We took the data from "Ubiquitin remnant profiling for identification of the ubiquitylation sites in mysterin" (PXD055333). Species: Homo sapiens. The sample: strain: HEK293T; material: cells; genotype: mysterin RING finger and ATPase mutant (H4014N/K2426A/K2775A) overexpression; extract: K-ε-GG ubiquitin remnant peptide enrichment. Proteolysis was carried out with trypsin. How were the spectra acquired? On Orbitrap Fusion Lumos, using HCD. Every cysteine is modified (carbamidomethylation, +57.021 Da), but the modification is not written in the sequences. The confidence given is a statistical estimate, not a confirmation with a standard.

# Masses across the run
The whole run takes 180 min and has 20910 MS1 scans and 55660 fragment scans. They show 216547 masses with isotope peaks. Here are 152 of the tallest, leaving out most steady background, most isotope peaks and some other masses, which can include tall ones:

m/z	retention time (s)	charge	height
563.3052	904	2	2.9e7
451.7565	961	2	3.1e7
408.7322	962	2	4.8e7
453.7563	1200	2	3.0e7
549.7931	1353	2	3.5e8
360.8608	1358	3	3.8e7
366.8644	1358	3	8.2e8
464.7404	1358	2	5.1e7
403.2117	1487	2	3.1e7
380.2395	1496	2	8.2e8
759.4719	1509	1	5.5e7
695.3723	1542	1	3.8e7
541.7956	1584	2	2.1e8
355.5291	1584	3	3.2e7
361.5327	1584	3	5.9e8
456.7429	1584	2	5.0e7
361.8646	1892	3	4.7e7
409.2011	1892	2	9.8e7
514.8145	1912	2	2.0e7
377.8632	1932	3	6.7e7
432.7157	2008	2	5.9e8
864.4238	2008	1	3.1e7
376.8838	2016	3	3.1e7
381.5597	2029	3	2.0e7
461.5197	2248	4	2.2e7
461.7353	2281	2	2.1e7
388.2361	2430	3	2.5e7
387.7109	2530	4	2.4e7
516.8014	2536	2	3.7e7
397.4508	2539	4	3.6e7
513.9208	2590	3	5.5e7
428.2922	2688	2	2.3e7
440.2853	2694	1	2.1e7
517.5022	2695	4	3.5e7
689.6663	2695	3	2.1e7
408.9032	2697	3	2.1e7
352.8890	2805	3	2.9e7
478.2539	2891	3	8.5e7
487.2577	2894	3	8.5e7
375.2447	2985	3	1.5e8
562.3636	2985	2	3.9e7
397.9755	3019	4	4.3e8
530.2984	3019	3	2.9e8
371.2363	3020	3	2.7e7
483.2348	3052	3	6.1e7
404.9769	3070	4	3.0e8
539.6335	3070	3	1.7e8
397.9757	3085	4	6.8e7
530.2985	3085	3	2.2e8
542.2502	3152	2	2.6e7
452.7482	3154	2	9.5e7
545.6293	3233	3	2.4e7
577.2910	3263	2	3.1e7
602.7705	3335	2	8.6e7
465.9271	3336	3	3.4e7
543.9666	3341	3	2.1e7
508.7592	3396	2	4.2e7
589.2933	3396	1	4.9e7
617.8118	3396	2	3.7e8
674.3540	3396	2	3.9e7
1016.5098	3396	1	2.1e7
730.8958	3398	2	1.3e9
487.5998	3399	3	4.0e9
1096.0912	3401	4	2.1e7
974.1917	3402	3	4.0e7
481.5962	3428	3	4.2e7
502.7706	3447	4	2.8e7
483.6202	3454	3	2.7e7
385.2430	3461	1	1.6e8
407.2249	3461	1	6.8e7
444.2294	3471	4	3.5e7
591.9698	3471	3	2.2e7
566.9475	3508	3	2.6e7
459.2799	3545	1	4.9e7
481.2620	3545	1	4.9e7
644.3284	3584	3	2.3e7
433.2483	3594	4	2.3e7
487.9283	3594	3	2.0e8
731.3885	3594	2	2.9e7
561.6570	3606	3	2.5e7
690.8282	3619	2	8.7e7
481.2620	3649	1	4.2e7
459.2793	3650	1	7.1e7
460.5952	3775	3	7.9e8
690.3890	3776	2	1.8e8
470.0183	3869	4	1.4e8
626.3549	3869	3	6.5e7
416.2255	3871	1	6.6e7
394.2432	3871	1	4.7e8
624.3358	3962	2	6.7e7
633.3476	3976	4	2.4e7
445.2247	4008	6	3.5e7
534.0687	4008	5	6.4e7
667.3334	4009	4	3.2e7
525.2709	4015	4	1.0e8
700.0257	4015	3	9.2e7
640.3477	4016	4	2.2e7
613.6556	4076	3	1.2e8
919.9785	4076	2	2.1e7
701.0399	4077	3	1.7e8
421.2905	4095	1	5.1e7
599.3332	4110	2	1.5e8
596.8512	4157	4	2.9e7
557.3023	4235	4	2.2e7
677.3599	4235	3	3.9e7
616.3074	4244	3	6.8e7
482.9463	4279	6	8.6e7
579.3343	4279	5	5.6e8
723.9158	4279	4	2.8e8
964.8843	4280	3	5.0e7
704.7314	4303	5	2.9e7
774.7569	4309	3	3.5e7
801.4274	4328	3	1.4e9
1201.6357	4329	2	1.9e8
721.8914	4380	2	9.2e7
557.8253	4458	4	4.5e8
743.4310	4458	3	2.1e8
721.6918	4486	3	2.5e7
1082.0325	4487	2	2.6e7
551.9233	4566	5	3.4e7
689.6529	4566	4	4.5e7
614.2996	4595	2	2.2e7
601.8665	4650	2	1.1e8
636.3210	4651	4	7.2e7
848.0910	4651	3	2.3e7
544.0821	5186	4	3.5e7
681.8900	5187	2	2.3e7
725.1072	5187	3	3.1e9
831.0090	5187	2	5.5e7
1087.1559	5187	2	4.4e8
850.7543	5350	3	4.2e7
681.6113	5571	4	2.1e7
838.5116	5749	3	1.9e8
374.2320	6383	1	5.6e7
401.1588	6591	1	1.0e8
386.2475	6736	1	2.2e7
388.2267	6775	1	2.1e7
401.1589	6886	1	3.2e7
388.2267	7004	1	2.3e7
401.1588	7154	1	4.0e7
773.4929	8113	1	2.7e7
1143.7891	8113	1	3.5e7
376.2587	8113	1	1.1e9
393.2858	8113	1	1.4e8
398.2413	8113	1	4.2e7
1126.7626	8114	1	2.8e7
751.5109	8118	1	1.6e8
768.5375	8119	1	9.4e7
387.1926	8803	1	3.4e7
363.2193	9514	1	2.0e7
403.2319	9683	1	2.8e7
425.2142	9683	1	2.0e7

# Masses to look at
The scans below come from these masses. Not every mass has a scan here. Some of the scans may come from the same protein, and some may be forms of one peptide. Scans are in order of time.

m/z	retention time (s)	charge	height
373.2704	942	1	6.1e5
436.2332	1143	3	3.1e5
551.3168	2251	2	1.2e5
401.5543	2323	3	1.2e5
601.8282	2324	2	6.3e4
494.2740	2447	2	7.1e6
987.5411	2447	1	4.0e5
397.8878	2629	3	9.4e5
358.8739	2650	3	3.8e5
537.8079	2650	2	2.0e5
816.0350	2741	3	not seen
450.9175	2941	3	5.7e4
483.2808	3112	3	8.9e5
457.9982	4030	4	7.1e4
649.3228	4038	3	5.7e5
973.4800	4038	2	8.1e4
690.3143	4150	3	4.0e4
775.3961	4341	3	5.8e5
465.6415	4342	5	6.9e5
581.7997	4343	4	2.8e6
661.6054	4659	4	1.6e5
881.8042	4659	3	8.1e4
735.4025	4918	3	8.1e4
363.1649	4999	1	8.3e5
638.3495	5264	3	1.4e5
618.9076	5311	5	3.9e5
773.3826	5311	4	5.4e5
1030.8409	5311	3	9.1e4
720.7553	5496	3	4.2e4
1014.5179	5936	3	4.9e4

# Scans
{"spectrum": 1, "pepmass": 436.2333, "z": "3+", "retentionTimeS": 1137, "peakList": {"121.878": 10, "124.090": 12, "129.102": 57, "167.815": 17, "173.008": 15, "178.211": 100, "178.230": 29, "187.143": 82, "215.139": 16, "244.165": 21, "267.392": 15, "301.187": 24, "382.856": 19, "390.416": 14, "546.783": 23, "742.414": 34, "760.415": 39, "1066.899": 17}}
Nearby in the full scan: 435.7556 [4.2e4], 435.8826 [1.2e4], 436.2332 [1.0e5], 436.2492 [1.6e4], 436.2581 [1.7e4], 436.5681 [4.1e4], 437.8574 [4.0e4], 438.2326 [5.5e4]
Proposed peptide: no confident match

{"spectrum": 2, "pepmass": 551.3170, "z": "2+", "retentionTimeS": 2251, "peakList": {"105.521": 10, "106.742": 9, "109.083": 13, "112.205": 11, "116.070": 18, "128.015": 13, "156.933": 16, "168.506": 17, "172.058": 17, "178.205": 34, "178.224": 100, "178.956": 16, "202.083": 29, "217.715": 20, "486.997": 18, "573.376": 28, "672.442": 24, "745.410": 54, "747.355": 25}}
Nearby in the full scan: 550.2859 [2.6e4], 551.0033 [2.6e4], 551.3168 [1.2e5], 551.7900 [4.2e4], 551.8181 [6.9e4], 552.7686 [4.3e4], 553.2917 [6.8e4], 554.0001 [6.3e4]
Proposed peptide: NSEVVAIK[GG]K - moderate; NSEVVAIKK[GG] - very weak
Source protein: Serine/threonine-protein kinase TAO2 (TAOK2, Q9UL54)
Fragment ions (top candidate):
m/z 202.08: b2+
m/z 573.38: y4+
m/z 672.44: y5+

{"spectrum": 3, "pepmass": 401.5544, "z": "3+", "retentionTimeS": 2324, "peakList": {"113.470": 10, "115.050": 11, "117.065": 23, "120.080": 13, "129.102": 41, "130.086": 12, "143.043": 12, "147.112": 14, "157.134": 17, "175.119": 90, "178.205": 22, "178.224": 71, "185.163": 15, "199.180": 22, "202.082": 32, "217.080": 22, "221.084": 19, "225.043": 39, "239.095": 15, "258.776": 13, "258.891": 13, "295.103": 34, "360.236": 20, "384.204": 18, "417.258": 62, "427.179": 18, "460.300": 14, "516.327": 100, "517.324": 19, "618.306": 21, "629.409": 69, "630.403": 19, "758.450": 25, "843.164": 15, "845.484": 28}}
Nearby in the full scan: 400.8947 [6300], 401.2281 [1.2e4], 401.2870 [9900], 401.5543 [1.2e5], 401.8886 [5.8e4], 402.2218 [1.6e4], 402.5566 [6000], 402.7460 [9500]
Proposed peptide: SGVNSELVK[GG]R - very strong
Source protein: Protein DEK (DEK, P35659)
Fragment ions:
m/z 117.07: a2+
m/z 175.12: y1+
m/z 202.08: internal NS
m/z 217.08: internal SE
m/z 417.26: y2+
m/z 516.33: y3+
m/z 629.41: y4+
m/z 758.45: y5+
m/z 845.48: y6+

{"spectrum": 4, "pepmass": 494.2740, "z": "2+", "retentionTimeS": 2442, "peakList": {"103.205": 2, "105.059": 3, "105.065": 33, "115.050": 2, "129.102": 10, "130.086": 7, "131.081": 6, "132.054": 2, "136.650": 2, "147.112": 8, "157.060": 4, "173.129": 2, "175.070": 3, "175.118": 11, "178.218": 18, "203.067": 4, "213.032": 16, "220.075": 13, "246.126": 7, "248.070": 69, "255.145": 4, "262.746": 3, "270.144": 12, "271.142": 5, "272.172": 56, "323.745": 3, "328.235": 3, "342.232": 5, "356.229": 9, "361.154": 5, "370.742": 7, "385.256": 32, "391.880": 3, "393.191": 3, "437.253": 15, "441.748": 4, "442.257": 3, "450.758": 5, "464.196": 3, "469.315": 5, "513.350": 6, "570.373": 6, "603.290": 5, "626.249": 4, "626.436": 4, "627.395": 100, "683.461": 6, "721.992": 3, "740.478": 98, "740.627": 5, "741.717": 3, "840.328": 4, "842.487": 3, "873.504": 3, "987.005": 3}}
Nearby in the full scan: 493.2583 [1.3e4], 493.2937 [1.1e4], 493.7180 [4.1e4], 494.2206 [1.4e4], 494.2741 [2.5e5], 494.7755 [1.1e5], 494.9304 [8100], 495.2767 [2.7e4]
Proposed peptide: SCIK[GG]IPR - very strong
Source protein: Zinc finger FYVE domain-containing protein 16 (ZFYVE16, Q7Z3T8)
Fragment ions:
m/z 175.12: y1+
m/z 220.08: a2+
m/z 248.07: b2+
m/z 255.15: y2-NH3+
m/z 272.17: y2+
m/z 328.24: internal IK[GG]-CO
m/z 356.23: internal IK[GG]
m/z 361.15: b3+
m/z 370.74: y5++
m/z 385.26: y3+
m/z 450.76: y6++
m/z 469.32: internal IK[GG]I
m/z 603.29: b4+
m/z 627.40: y4+
m/z 740.48: y5+

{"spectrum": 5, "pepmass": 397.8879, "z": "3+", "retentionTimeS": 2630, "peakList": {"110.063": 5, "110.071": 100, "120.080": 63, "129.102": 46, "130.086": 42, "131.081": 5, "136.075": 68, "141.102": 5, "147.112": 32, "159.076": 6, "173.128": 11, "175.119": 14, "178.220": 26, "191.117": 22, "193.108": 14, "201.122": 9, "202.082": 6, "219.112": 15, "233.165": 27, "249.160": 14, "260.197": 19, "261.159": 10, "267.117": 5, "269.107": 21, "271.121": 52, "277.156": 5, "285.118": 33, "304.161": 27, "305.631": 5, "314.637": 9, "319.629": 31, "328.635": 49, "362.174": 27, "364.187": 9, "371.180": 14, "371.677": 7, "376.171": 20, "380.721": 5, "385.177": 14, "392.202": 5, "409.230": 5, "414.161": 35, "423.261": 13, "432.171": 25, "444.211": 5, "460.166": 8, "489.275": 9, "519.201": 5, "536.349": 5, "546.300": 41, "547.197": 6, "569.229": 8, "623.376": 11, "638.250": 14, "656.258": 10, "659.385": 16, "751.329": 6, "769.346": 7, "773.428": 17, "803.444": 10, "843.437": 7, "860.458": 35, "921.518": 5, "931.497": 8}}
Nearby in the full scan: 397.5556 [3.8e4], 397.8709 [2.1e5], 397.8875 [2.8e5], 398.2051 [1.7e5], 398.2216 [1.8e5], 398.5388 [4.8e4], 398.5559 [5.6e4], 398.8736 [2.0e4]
Proposed peptide: IFASNLK[GG]ER - very strong
Source protein: Bystin (BYSL, Q13895)
Fragment ions:
m/z 120.08: immonium F
m/z 175.12: y1+
m/z 233.17: a2+
m/z 261.16: b2+
m/z 304.16: y2+
m/z 546.30: y3+
m/z 659.39: y4+
m/z 773.43: y5+
m/z 843.44: y6-NH3+
m/z 860.46: y6+
m/z 931.50: y7+

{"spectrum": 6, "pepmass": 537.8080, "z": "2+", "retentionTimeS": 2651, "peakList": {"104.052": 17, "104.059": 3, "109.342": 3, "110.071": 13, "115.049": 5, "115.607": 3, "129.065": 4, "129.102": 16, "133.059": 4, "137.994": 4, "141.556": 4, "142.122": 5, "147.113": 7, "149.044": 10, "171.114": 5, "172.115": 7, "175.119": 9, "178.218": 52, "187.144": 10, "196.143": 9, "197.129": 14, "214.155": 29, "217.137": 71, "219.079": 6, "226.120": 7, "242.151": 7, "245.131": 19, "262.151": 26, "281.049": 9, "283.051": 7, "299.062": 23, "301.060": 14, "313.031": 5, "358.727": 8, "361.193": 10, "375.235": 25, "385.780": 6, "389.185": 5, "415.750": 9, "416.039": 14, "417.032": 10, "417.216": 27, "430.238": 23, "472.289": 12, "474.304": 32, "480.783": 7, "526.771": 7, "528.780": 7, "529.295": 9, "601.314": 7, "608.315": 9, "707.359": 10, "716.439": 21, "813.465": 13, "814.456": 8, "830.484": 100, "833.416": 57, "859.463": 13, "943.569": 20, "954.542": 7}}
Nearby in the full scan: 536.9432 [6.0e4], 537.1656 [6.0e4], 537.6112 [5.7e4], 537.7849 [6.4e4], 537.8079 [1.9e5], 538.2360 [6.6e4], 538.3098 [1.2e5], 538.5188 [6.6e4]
Proposed peptide: MLNK[GG]VLSR - very strong
Source protein: Ubiquitin carboxyl-terminal hydrolase isozyme L1 (UCHL1, P09936)
Fragment ions:
m/z 104.05: immonium M
m/z 175.12: y1+
m/z 217.14: a2+
m/z 245.13: b2+
m/z 262.15: y2+
m/z 358.73: y5++
m/z 375.24: y3+
m/z 415.75: y6++
m/z 472.29: y7++
m/z 474.30: y4+
m/z 529.30: precursor-NH3++
m/z 601.31: b4+
m/z 716.44: y5+
m/z 813.47: b6+
m/z 830.48: y6+
m/z 943.57: y7+

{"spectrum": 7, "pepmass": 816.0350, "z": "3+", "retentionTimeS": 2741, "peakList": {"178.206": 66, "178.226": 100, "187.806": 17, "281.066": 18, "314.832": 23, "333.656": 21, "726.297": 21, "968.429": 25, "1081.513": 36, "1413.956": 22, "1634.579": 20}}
Proposed peptide: EKSDEEEQQYVIK[GG]CGTCTK - weak
Source protein: E3 SUMO-protein ligase ZNF451 (ZNF451, Q9Y4E5), if the peptide is right
Fragment ions:
m/z 726.30: y6+
m/z 968.43: y7+
m/z 1081.51: y8+

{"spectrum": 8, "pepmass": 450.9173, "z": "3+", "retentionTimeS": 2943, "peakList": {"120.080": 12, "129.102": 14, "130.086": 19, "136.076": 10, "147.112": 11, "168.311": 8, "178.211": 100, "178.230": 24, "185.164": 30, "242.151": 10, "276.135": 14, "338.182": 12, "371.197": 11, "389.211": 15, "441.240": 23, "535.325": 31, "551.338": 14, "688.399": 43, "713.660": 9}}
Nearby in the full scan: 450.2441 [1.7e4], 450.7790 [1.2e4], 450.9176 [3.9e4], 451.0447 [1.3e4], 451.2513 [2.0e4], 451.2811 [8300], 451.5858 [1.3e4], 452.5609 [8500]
Proposed peptide: unidentified

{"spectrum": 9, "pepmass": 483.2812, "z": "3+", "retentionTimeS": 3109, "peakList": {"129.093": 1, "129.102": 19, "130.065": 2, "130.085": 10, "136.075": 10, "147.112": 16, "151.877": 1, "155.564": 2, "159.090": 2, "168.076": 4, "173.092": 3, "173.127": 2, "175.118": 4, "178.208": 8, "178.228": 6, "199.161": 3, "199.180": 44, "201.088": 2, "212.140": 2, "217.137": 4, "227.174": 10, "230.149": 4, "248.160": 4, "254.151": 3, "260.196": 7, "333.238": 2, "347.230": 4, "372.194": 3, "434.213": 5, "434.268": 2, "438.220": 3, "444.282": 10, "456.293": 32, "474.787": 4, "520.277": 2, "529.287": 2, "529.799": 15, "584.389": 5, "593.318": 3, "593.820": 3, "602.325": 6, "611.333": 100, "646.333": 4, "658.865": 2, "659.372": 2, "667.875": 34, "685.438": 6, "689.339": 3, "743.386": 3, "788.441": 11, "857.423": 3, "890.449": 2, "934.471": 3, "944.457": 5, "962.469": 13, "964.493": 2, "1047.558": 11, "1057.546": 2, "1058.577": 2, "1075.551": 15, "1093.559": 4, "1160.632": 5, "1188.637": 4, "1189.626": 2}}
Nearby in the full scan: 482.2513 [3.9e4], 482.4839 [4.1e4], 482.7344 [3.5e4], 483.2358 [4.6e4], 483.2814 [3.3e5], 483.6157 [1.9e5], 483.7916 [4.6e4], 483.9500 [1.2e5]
Proposed peptide: LLYNRPGTVSSLK - very strong
Source protein: Protein DEK (DEK, P35659)
Fragment ions:
m/z 129.10: y1-H2O+
m/z 130.09: y1-NH3+
m/z 136.08: immonium Y
m/z 147.11: y1+
m/z 199.18: a2+
m/z 227.17: b2+
m/z 260.20: y2+
m/z 347.23: y3+
m/z 434.21: internal YNR
m/z 434.27: y4+
m/z 529.80: y10++
m/z 602.33: y11-H2O++
m/z 611.33: y11++
m/z 658.87: y12-H2O++
m/z 659.37: y12-NH3++
m/z 667.88: y12++
m/z 788.44: y8+
m/z 1058.58: y10+
m/z 1160.63: a11+
m/z 1188.64: b11+

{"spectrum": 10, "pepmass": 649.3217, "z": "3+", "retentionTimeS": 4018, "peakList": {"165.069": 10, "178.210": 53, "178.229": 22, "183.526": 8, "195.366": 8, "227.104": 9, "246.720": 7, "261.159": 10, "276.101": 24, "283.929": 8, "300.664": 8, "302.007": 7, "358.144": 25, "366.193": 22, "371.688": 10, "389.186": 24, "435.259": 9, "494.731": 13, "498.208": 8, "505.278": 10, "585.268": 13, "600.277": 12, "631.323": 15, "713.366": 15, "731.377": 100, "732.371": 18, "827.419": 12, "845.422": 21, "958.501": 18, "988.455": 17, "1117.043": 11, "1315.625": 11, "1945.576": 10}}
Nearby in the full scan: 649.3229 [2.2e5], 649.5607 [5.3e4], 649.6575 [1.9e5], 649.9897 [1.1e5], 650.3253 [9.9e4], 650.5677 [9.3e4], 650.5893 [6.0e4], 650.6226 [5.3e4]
Proposed peptide: M[Oxidation]QLK[GG]PMEINPEMLNK - very strong
Source protein: Ubiquitin carboxyl-terminal hydrolase isozyme L1 (UCHL1, P09936)
Fragment ions:
m/z 227.10: internal PE
m/z 261.16: y2+
m/z 276.10: b2+
m/z 358.14: internal PME
m/z 366.19: y6++
m/z 389.19: b3+
m/z 494.73: b7++
m/z 505.28: y4+
m/z 585.27: internal PMEIN
m/z 600.28: internal K[GG]PME
m/z 631.32: b4+
m/z 713.37: y6-H2O+
m/z 731.38: y6+
m/z 827.42: y7-H2O+
m/z 845.42: y7+
m/z 958.50: y8+
m/z 988.46: b7+
m/z 1315.63: y11+

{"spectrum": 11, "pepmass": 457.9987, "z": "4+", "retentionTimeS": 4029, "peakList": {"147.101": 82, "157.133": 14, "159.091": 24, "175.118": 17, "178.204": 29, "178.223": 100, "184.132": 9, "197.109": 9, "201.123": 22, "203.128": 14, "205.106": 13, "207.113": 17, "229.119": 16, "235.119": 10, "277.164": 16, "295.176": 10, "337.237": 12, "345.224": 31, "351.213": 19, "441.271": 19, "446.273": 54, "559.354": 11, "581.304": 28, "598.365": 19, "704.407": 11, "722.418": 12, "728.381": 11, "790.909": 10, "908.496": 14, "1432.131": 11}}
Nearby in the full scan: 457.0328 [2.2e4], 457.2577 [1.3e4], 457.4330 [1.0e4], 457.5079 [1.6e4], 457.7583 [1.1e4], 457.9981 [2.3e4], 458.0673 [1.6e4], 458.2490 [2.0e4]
Proposed peptide: VEAK[GG]LEHWYITGLR - very strong
Source protein: Intermembrane lipid transfer protein VPS13C (VPS13C, Q709C8)
Fragment ions:
m/z 159.09: immonium W
m/z 175.12: y1+
m/z 201.12: a2+
m/z 229.12: b2+
m/z 345.22: y3+
m/z 446.27: y4+
m/z 559.35: y5+
m/z 704.41: y6-H2O+
m/z 722.42: y6+
m/z 908.50: y7+

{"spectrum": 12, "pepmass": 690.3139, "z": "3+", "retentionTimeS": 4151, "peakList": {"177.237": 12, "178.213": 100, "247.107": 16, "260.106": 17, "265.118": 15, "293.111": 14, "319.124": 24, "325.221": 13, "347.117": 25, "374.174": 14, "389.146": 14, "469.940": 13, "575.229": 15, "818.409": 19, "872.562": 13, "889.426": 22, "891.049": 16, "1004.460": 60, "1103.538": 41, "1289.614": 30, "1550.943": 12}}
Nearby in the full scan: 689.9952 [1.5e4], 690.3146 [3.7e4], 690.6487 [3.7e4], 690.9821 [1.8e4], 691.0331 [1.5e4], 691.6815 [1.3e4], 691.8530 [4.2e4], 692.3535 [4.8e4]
Proposed peptide: EYVDICWVDAEEK[GG]GNK - strong; EYVDICWVDAEEKGNK[GG] - very weak
Source protein: Zinc finger FYVE domain-containing protein 16 (ZFYVE16, Q7Z3T8)
Fragment ions (top candidate):
m/z 265.12: a2+
m/z 293.11: b2+
m/z 319.12: internal CW-CO
m/z 347.12: internal CW
m/z 374.17: b3-H2O+
m/z 389.15: internal DIC
m/z 575.23: internal DICW
m/z 818.41: y6+
m/z 889.43: y7+
m/z 1004.46: y8+
m/z 1103.54: y9+
m/z 1289.61: y10+

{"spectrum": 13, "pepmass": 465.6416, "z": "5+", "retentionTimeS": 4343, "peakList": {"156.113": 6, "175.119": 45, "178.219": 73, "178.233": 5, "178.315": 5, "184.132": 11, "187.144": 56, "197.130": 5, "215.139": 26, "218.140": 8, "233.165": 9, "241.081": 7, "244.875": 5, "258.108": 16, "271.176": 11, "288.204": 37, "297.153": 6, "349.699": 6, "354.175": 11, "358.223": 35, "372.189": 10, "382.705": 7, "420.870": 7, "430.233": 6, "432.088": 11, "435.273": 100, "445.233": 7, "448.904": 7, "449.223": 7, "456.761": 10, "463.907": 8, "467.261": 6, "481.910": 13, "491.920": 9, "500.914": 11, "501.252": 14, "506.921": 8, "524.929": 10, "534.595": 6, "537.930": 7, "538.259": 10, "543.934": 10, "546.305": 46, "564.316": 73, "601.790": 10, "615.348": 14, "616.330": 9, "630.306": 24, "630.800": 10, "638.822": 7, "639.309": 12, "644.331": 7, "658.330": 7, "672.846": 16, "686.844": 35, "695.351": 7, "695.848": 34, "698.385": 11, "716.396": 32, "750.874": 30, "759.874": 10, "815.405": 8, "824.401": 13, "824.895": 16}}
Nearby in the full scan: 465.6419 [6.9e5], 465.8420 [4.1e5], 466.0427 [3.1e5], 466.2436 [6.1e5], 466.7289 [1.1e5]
Proposed peptide: EK[GG]IDFQHAHGLQELEFIR - very strong
Source protein: E3 SUMO-protein ligase ZNF451 (ZNF451, Q9Y4E5)
Fragment ions:
m/z 175.12: y1+
m/z 218.14: y3++
m/z 258.11: internal QE
m/z 271.18: y2-NH3+
m/z 288.20: y2+
m/z 354.18: b2-H2O+
m/z 372.19: b2+
m/z 435.27: y3+
m/z 467.26: b3-H2O+
m/z 506.92: b12+++
m/z 546.31: y4-H2O+
m/z 564.32: y4+
m/z 601.79: b9-H2O++
m/z 630.31: b10-H2O++
m/z 639.31: b10++
m/z 686.84: b11-H2O++
m/z 695.85: b11++
m/z 750.87: b12-H2O++
m/z 759.87: b12++
m/z 824.40: b13++
m/z 824.90: b13++ iso1

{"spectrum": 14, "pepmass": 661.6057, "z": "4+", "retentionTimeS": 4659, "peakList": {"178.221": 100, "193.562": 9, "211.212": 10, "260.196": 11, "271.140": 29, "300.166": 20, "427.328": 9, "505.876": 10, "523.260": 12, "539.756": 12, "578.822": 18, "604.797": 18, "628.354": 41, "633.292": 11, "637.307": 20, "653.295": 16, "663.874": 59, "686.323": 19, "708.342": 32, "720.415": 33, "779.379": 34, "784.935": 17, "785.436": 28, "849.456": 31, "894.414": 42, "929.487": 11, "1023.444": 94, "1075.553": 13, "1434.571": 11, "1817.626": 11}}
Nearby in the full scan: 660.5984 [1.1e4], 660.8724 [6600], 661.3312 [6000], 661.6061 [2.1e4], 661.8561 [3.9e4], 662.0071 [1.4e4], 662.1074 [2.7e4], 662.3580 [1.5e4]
Proposed peptide: LK[GG]FLNDTEELAVARPEDTVGALK - strong
Source protein: Transmembrane and ubiquitin-like domain-containing protein 2 (TMUB2, Q71RG4)
Fragment ions:
m/z 260.20: y2+
m/z 578.82: y11++
m/z 628.35: y12++
m/z 663.87: y13++
m/z 720.42: y14++
m/z 784.94: y15++
m/z 785.44: y15++ iso1
m/z 849.46: y16++
m/z 929.49: y9+
m/z 1075.55: b8+

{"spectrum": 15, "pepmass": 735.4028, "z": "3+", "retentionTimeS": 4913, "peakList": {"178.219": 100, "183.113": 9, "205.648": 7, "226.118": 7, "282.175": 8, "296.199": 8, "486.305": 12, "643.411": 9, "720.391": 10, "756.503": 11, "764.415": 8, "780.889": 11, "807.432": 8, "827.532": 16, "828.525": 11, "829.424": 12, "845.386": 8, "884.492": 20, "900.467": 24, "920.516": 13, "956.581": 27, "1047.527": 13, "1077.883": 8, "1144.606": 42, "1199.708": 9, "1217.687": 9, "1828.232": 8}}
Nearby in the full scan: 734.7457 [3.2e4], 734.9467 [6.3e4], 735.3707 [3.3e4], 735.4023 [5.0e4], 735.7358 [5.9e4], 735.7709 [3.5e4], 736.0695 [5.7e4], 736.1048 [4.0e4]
Proposed peptide: YKADLATDQK[GG]EALLELLR - moderate; YK[GG]ADLATDQKEALLELLR - very weak
Source protein: Bystin (BYSL, Q13895)
Fragment ions (top candidate):
m/z 643.41: y5+
m/z 756.50: y6+
m/z 807.43: y13++
m/z 827.53: y7+
m/z 829.42: b14-NH3++
m/z 956.58: y8+

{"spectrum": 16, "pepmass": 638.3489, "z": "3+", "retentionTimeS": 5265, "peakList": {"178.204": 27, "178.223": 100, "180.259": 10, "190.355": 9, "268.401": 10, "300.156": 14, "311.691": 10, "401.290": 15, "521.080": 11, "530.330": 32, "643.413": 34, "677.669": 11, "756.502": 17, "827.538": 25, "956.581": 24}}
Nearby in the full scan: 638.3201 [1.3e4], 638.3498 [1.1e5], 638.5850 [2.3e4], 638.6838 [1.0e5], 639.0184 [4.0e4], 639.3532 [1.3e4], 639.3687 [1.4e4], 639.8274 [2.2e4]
Proposed peptide: ADLATDQK[GG]EALLELLR - strong
Source protein: Bystin (BYSL, Q13895)
Fragment ions:
m/z 300.16: b3+
m/z 401.29: y3+
m/z 530.33: y4+
m/z 643.41: y5+
m/z 756.50: y6+
m/z 827.54: y7+
m/z 956.58: y8+

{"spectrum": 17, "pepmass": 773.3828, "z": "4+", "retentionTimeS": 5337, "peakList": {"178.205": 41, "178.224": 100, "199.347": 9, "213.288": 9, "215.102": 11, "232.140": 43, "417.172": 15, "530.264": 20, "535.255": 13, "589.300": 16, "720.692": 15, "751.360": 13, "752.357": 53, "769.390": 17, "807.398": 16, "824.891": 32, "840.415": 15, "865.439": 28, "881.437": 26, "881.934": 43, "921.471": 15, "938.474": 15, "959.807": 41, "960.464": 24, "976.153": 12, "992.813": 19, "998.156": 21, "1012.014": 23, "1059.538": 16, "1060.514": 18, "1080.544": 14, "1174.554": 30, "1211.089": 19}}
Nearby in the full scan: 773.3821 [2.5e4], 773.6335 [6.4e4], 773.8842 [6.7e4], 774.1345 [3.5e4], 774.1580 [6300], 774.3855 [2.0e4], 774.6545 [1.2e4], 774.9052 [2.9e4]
Proposed peptide: VDDK[GG]VNFHFILFNNVDGHLYELDGR - very strong
Source protein: Ubiquitin carboxyl-terminal hydrolase isozyme L1 (UCHL1, P09936)
Fragment ions:
m/z 215.10: b2+
m/z 232.14: y2+
m/z 530.26: y9++
m/z 535.26: b8++
m/z 589.30: y5+
m/z 751.36: y13++
m/z 752.36: y6+
m/z 769.39: y19+++
m/z 807.40: y20+++
m/z 824.89: y14++
m/z 840.42: y21+++
m/z 865.44: y7+
m/z 881.44: y15++
m/z 881.93: y15++ iso1
m/z 1059.54: y9+
m/z 1174.55: y10+

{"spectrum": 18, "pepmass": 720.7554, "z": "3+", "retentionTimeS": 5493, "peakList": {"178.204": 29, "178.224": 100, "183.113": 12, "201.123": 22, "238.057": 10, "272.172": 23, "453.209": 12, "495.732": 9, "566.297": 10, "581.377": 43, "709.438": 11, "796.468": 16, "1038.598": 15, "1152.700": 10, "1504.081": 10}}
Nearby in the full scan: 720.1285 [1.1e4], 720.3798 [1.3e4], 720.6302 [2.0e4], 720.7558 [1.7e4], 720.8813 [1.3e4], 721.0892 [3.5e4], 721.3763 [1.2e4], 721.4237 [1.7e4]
Proposed peptide: EVGNALLNVVLK[GG]SQPLVPR - strong
Source protein: Mediator of RNA polymerase II transcription subunit 23 (MED23, Q9ULK4)
Fragment ions:
m/z 201.12: a2+
m/z 272.17: y2+
m/z 453.21: b5-H2O+
m/z 566.30: b6-H2O+
m/z 581.38: y5+
m/z 709.44: y6+
m/z 796.47: y7+
m/z 1038.60: y8+

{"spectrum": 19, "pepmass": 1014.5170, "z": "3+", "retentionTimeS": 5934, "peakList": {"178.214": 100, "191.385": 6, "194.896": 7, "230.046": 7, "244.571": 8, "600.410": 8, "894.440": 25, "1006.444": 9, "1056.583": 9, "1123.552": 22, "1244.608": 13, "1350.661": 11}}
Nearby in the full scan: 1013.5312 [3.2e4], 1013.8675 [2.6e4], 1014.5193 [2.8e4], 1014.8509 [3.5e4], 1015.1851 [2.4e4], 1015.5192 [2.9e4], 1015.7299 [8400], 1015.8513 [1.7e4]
Proposed peptide: NLNVEFSLEAERM[Oxidation]THGYYLASRRIR - weak
Source protein: Minichromosome maintenance domain-containing protein 2 (MCMDC2, Q4G0Z9), if the peptide is right
Fragment ions:
m/z 600.41: y4+
m/z 894.44: b15++
m/z 1350.66: y22++

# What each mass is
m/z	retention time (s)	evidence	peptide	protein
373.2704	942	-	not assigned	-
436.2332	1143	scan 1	not assigned	-
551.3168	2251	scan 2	NSEVVAIK[GG]K (site uncertain)	TAOK2
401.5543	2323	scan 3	SGVNSELVK[GG]R	DEK
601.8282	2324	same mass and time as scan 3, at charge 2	SGVNSELVK[GG]R	DEK
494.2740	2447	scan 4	SCIK[GG]IPR	ZFYVE16
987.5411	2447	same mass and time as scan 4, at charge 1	SCIK[GG]IPR	ZFYVE16
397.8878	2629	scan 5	IFASNLK[GG]ER	BYSL
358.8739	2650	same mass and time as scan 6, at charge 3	MLNK[GG]VLSR	UCHL1
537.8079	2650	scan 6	MLNK[GG]VLSR	UCHL1
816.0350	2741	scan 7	EKSDEEEQQYVIK[GG]CGTCTK (uncertain)	ZNF451, if the peptide is right
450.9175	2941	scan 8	not assigned	-
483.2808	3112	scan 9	LLYNRPGTVSSLK	DEK
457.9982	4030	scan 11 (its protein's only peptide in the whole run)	VEAK[GG]LEHWYITGLR	VPS13C (rests on one peptide)
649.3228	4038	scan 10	M[Oxidation]QLK[GG]PMEINPEMLNK	UCHL1
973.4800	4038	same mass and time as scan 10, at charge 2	M[Oxidation]QLK[GG]PMEINPEMLNK	UCHL1
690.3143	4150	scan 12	EYVDICWVDAEEK[GG]GNK (site uncertain)	ZFYVE16
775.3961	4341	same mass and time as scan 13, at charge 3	EK[GG]IDFQHAHGLQELEFIR	ZNF451
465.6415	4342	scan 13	EK[GG]IDFQHAHGLQELEFIR	ZNF451
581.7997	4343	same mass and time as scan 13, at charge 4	EK[GG]IDFQHAHGLQELEFIR	ZNF451
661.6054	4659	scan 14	LK[GG]FLNDTEELAVARPEDTVGALK	TMUB2
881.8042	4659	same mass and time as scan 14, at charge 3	LK[GG]FLNDTEELAVARPEDTVGALK	TMUB2
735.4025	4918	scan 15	YKADLATDQK[GG]EALLELLR (site uncertain)	BYSL
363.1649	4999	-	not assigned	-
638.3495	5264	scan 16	ADLATDQK[GG]EALLELLR	BYSL
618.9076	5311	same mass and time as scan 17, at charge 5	VDDK[GG]VNFHFILFNNVDGHLYELDGR	UCHL1
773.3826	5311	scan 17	VDDK[GG]VNFHFILFNNVDGHLYELDGR	UCHL1
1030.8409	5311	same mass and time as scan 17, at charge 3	VDDK[GG]VNFHFILFNNVDGHLYELDGR	UCHL1
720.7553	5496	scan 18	EVGNALLNVVLK[GG]SQPLVPR	MED23
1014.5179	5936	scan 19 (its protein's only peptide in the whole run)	NLNVEFSLEAERM[Oxidation]THGYYLASRRIR (uncertain)	MCMDC2, if the peptide is right (rests on one peptide)

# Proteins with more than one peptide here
- Scans 3 and 9: 2 peptides of Protein DEK (DEK, P35659). These scans cover residues 112-124 and 169-178 of its 375 residues.
- Scans 4 and 12: 2 peptides of Zinc finger FYVE domain-containing protein 16 (ZFYVE16, Q7Z3T8). These scans cover residues 1254-1260 and 1380-1395 of its 1539 residues.
- Scans 5, 15 and 16: 3 peptides of Bystin (BYSL, Q13895). These scans cover residues 236-244 and 389-406 of its 437 residues.
- Scans 6, 10 and 17: 3 peptides of Ubiquitin carboxyl-terminal hydrolase isozyme L1 (UCHL1, P09936). These scans cover residues 1-19 and 154-178 of its 223 residues.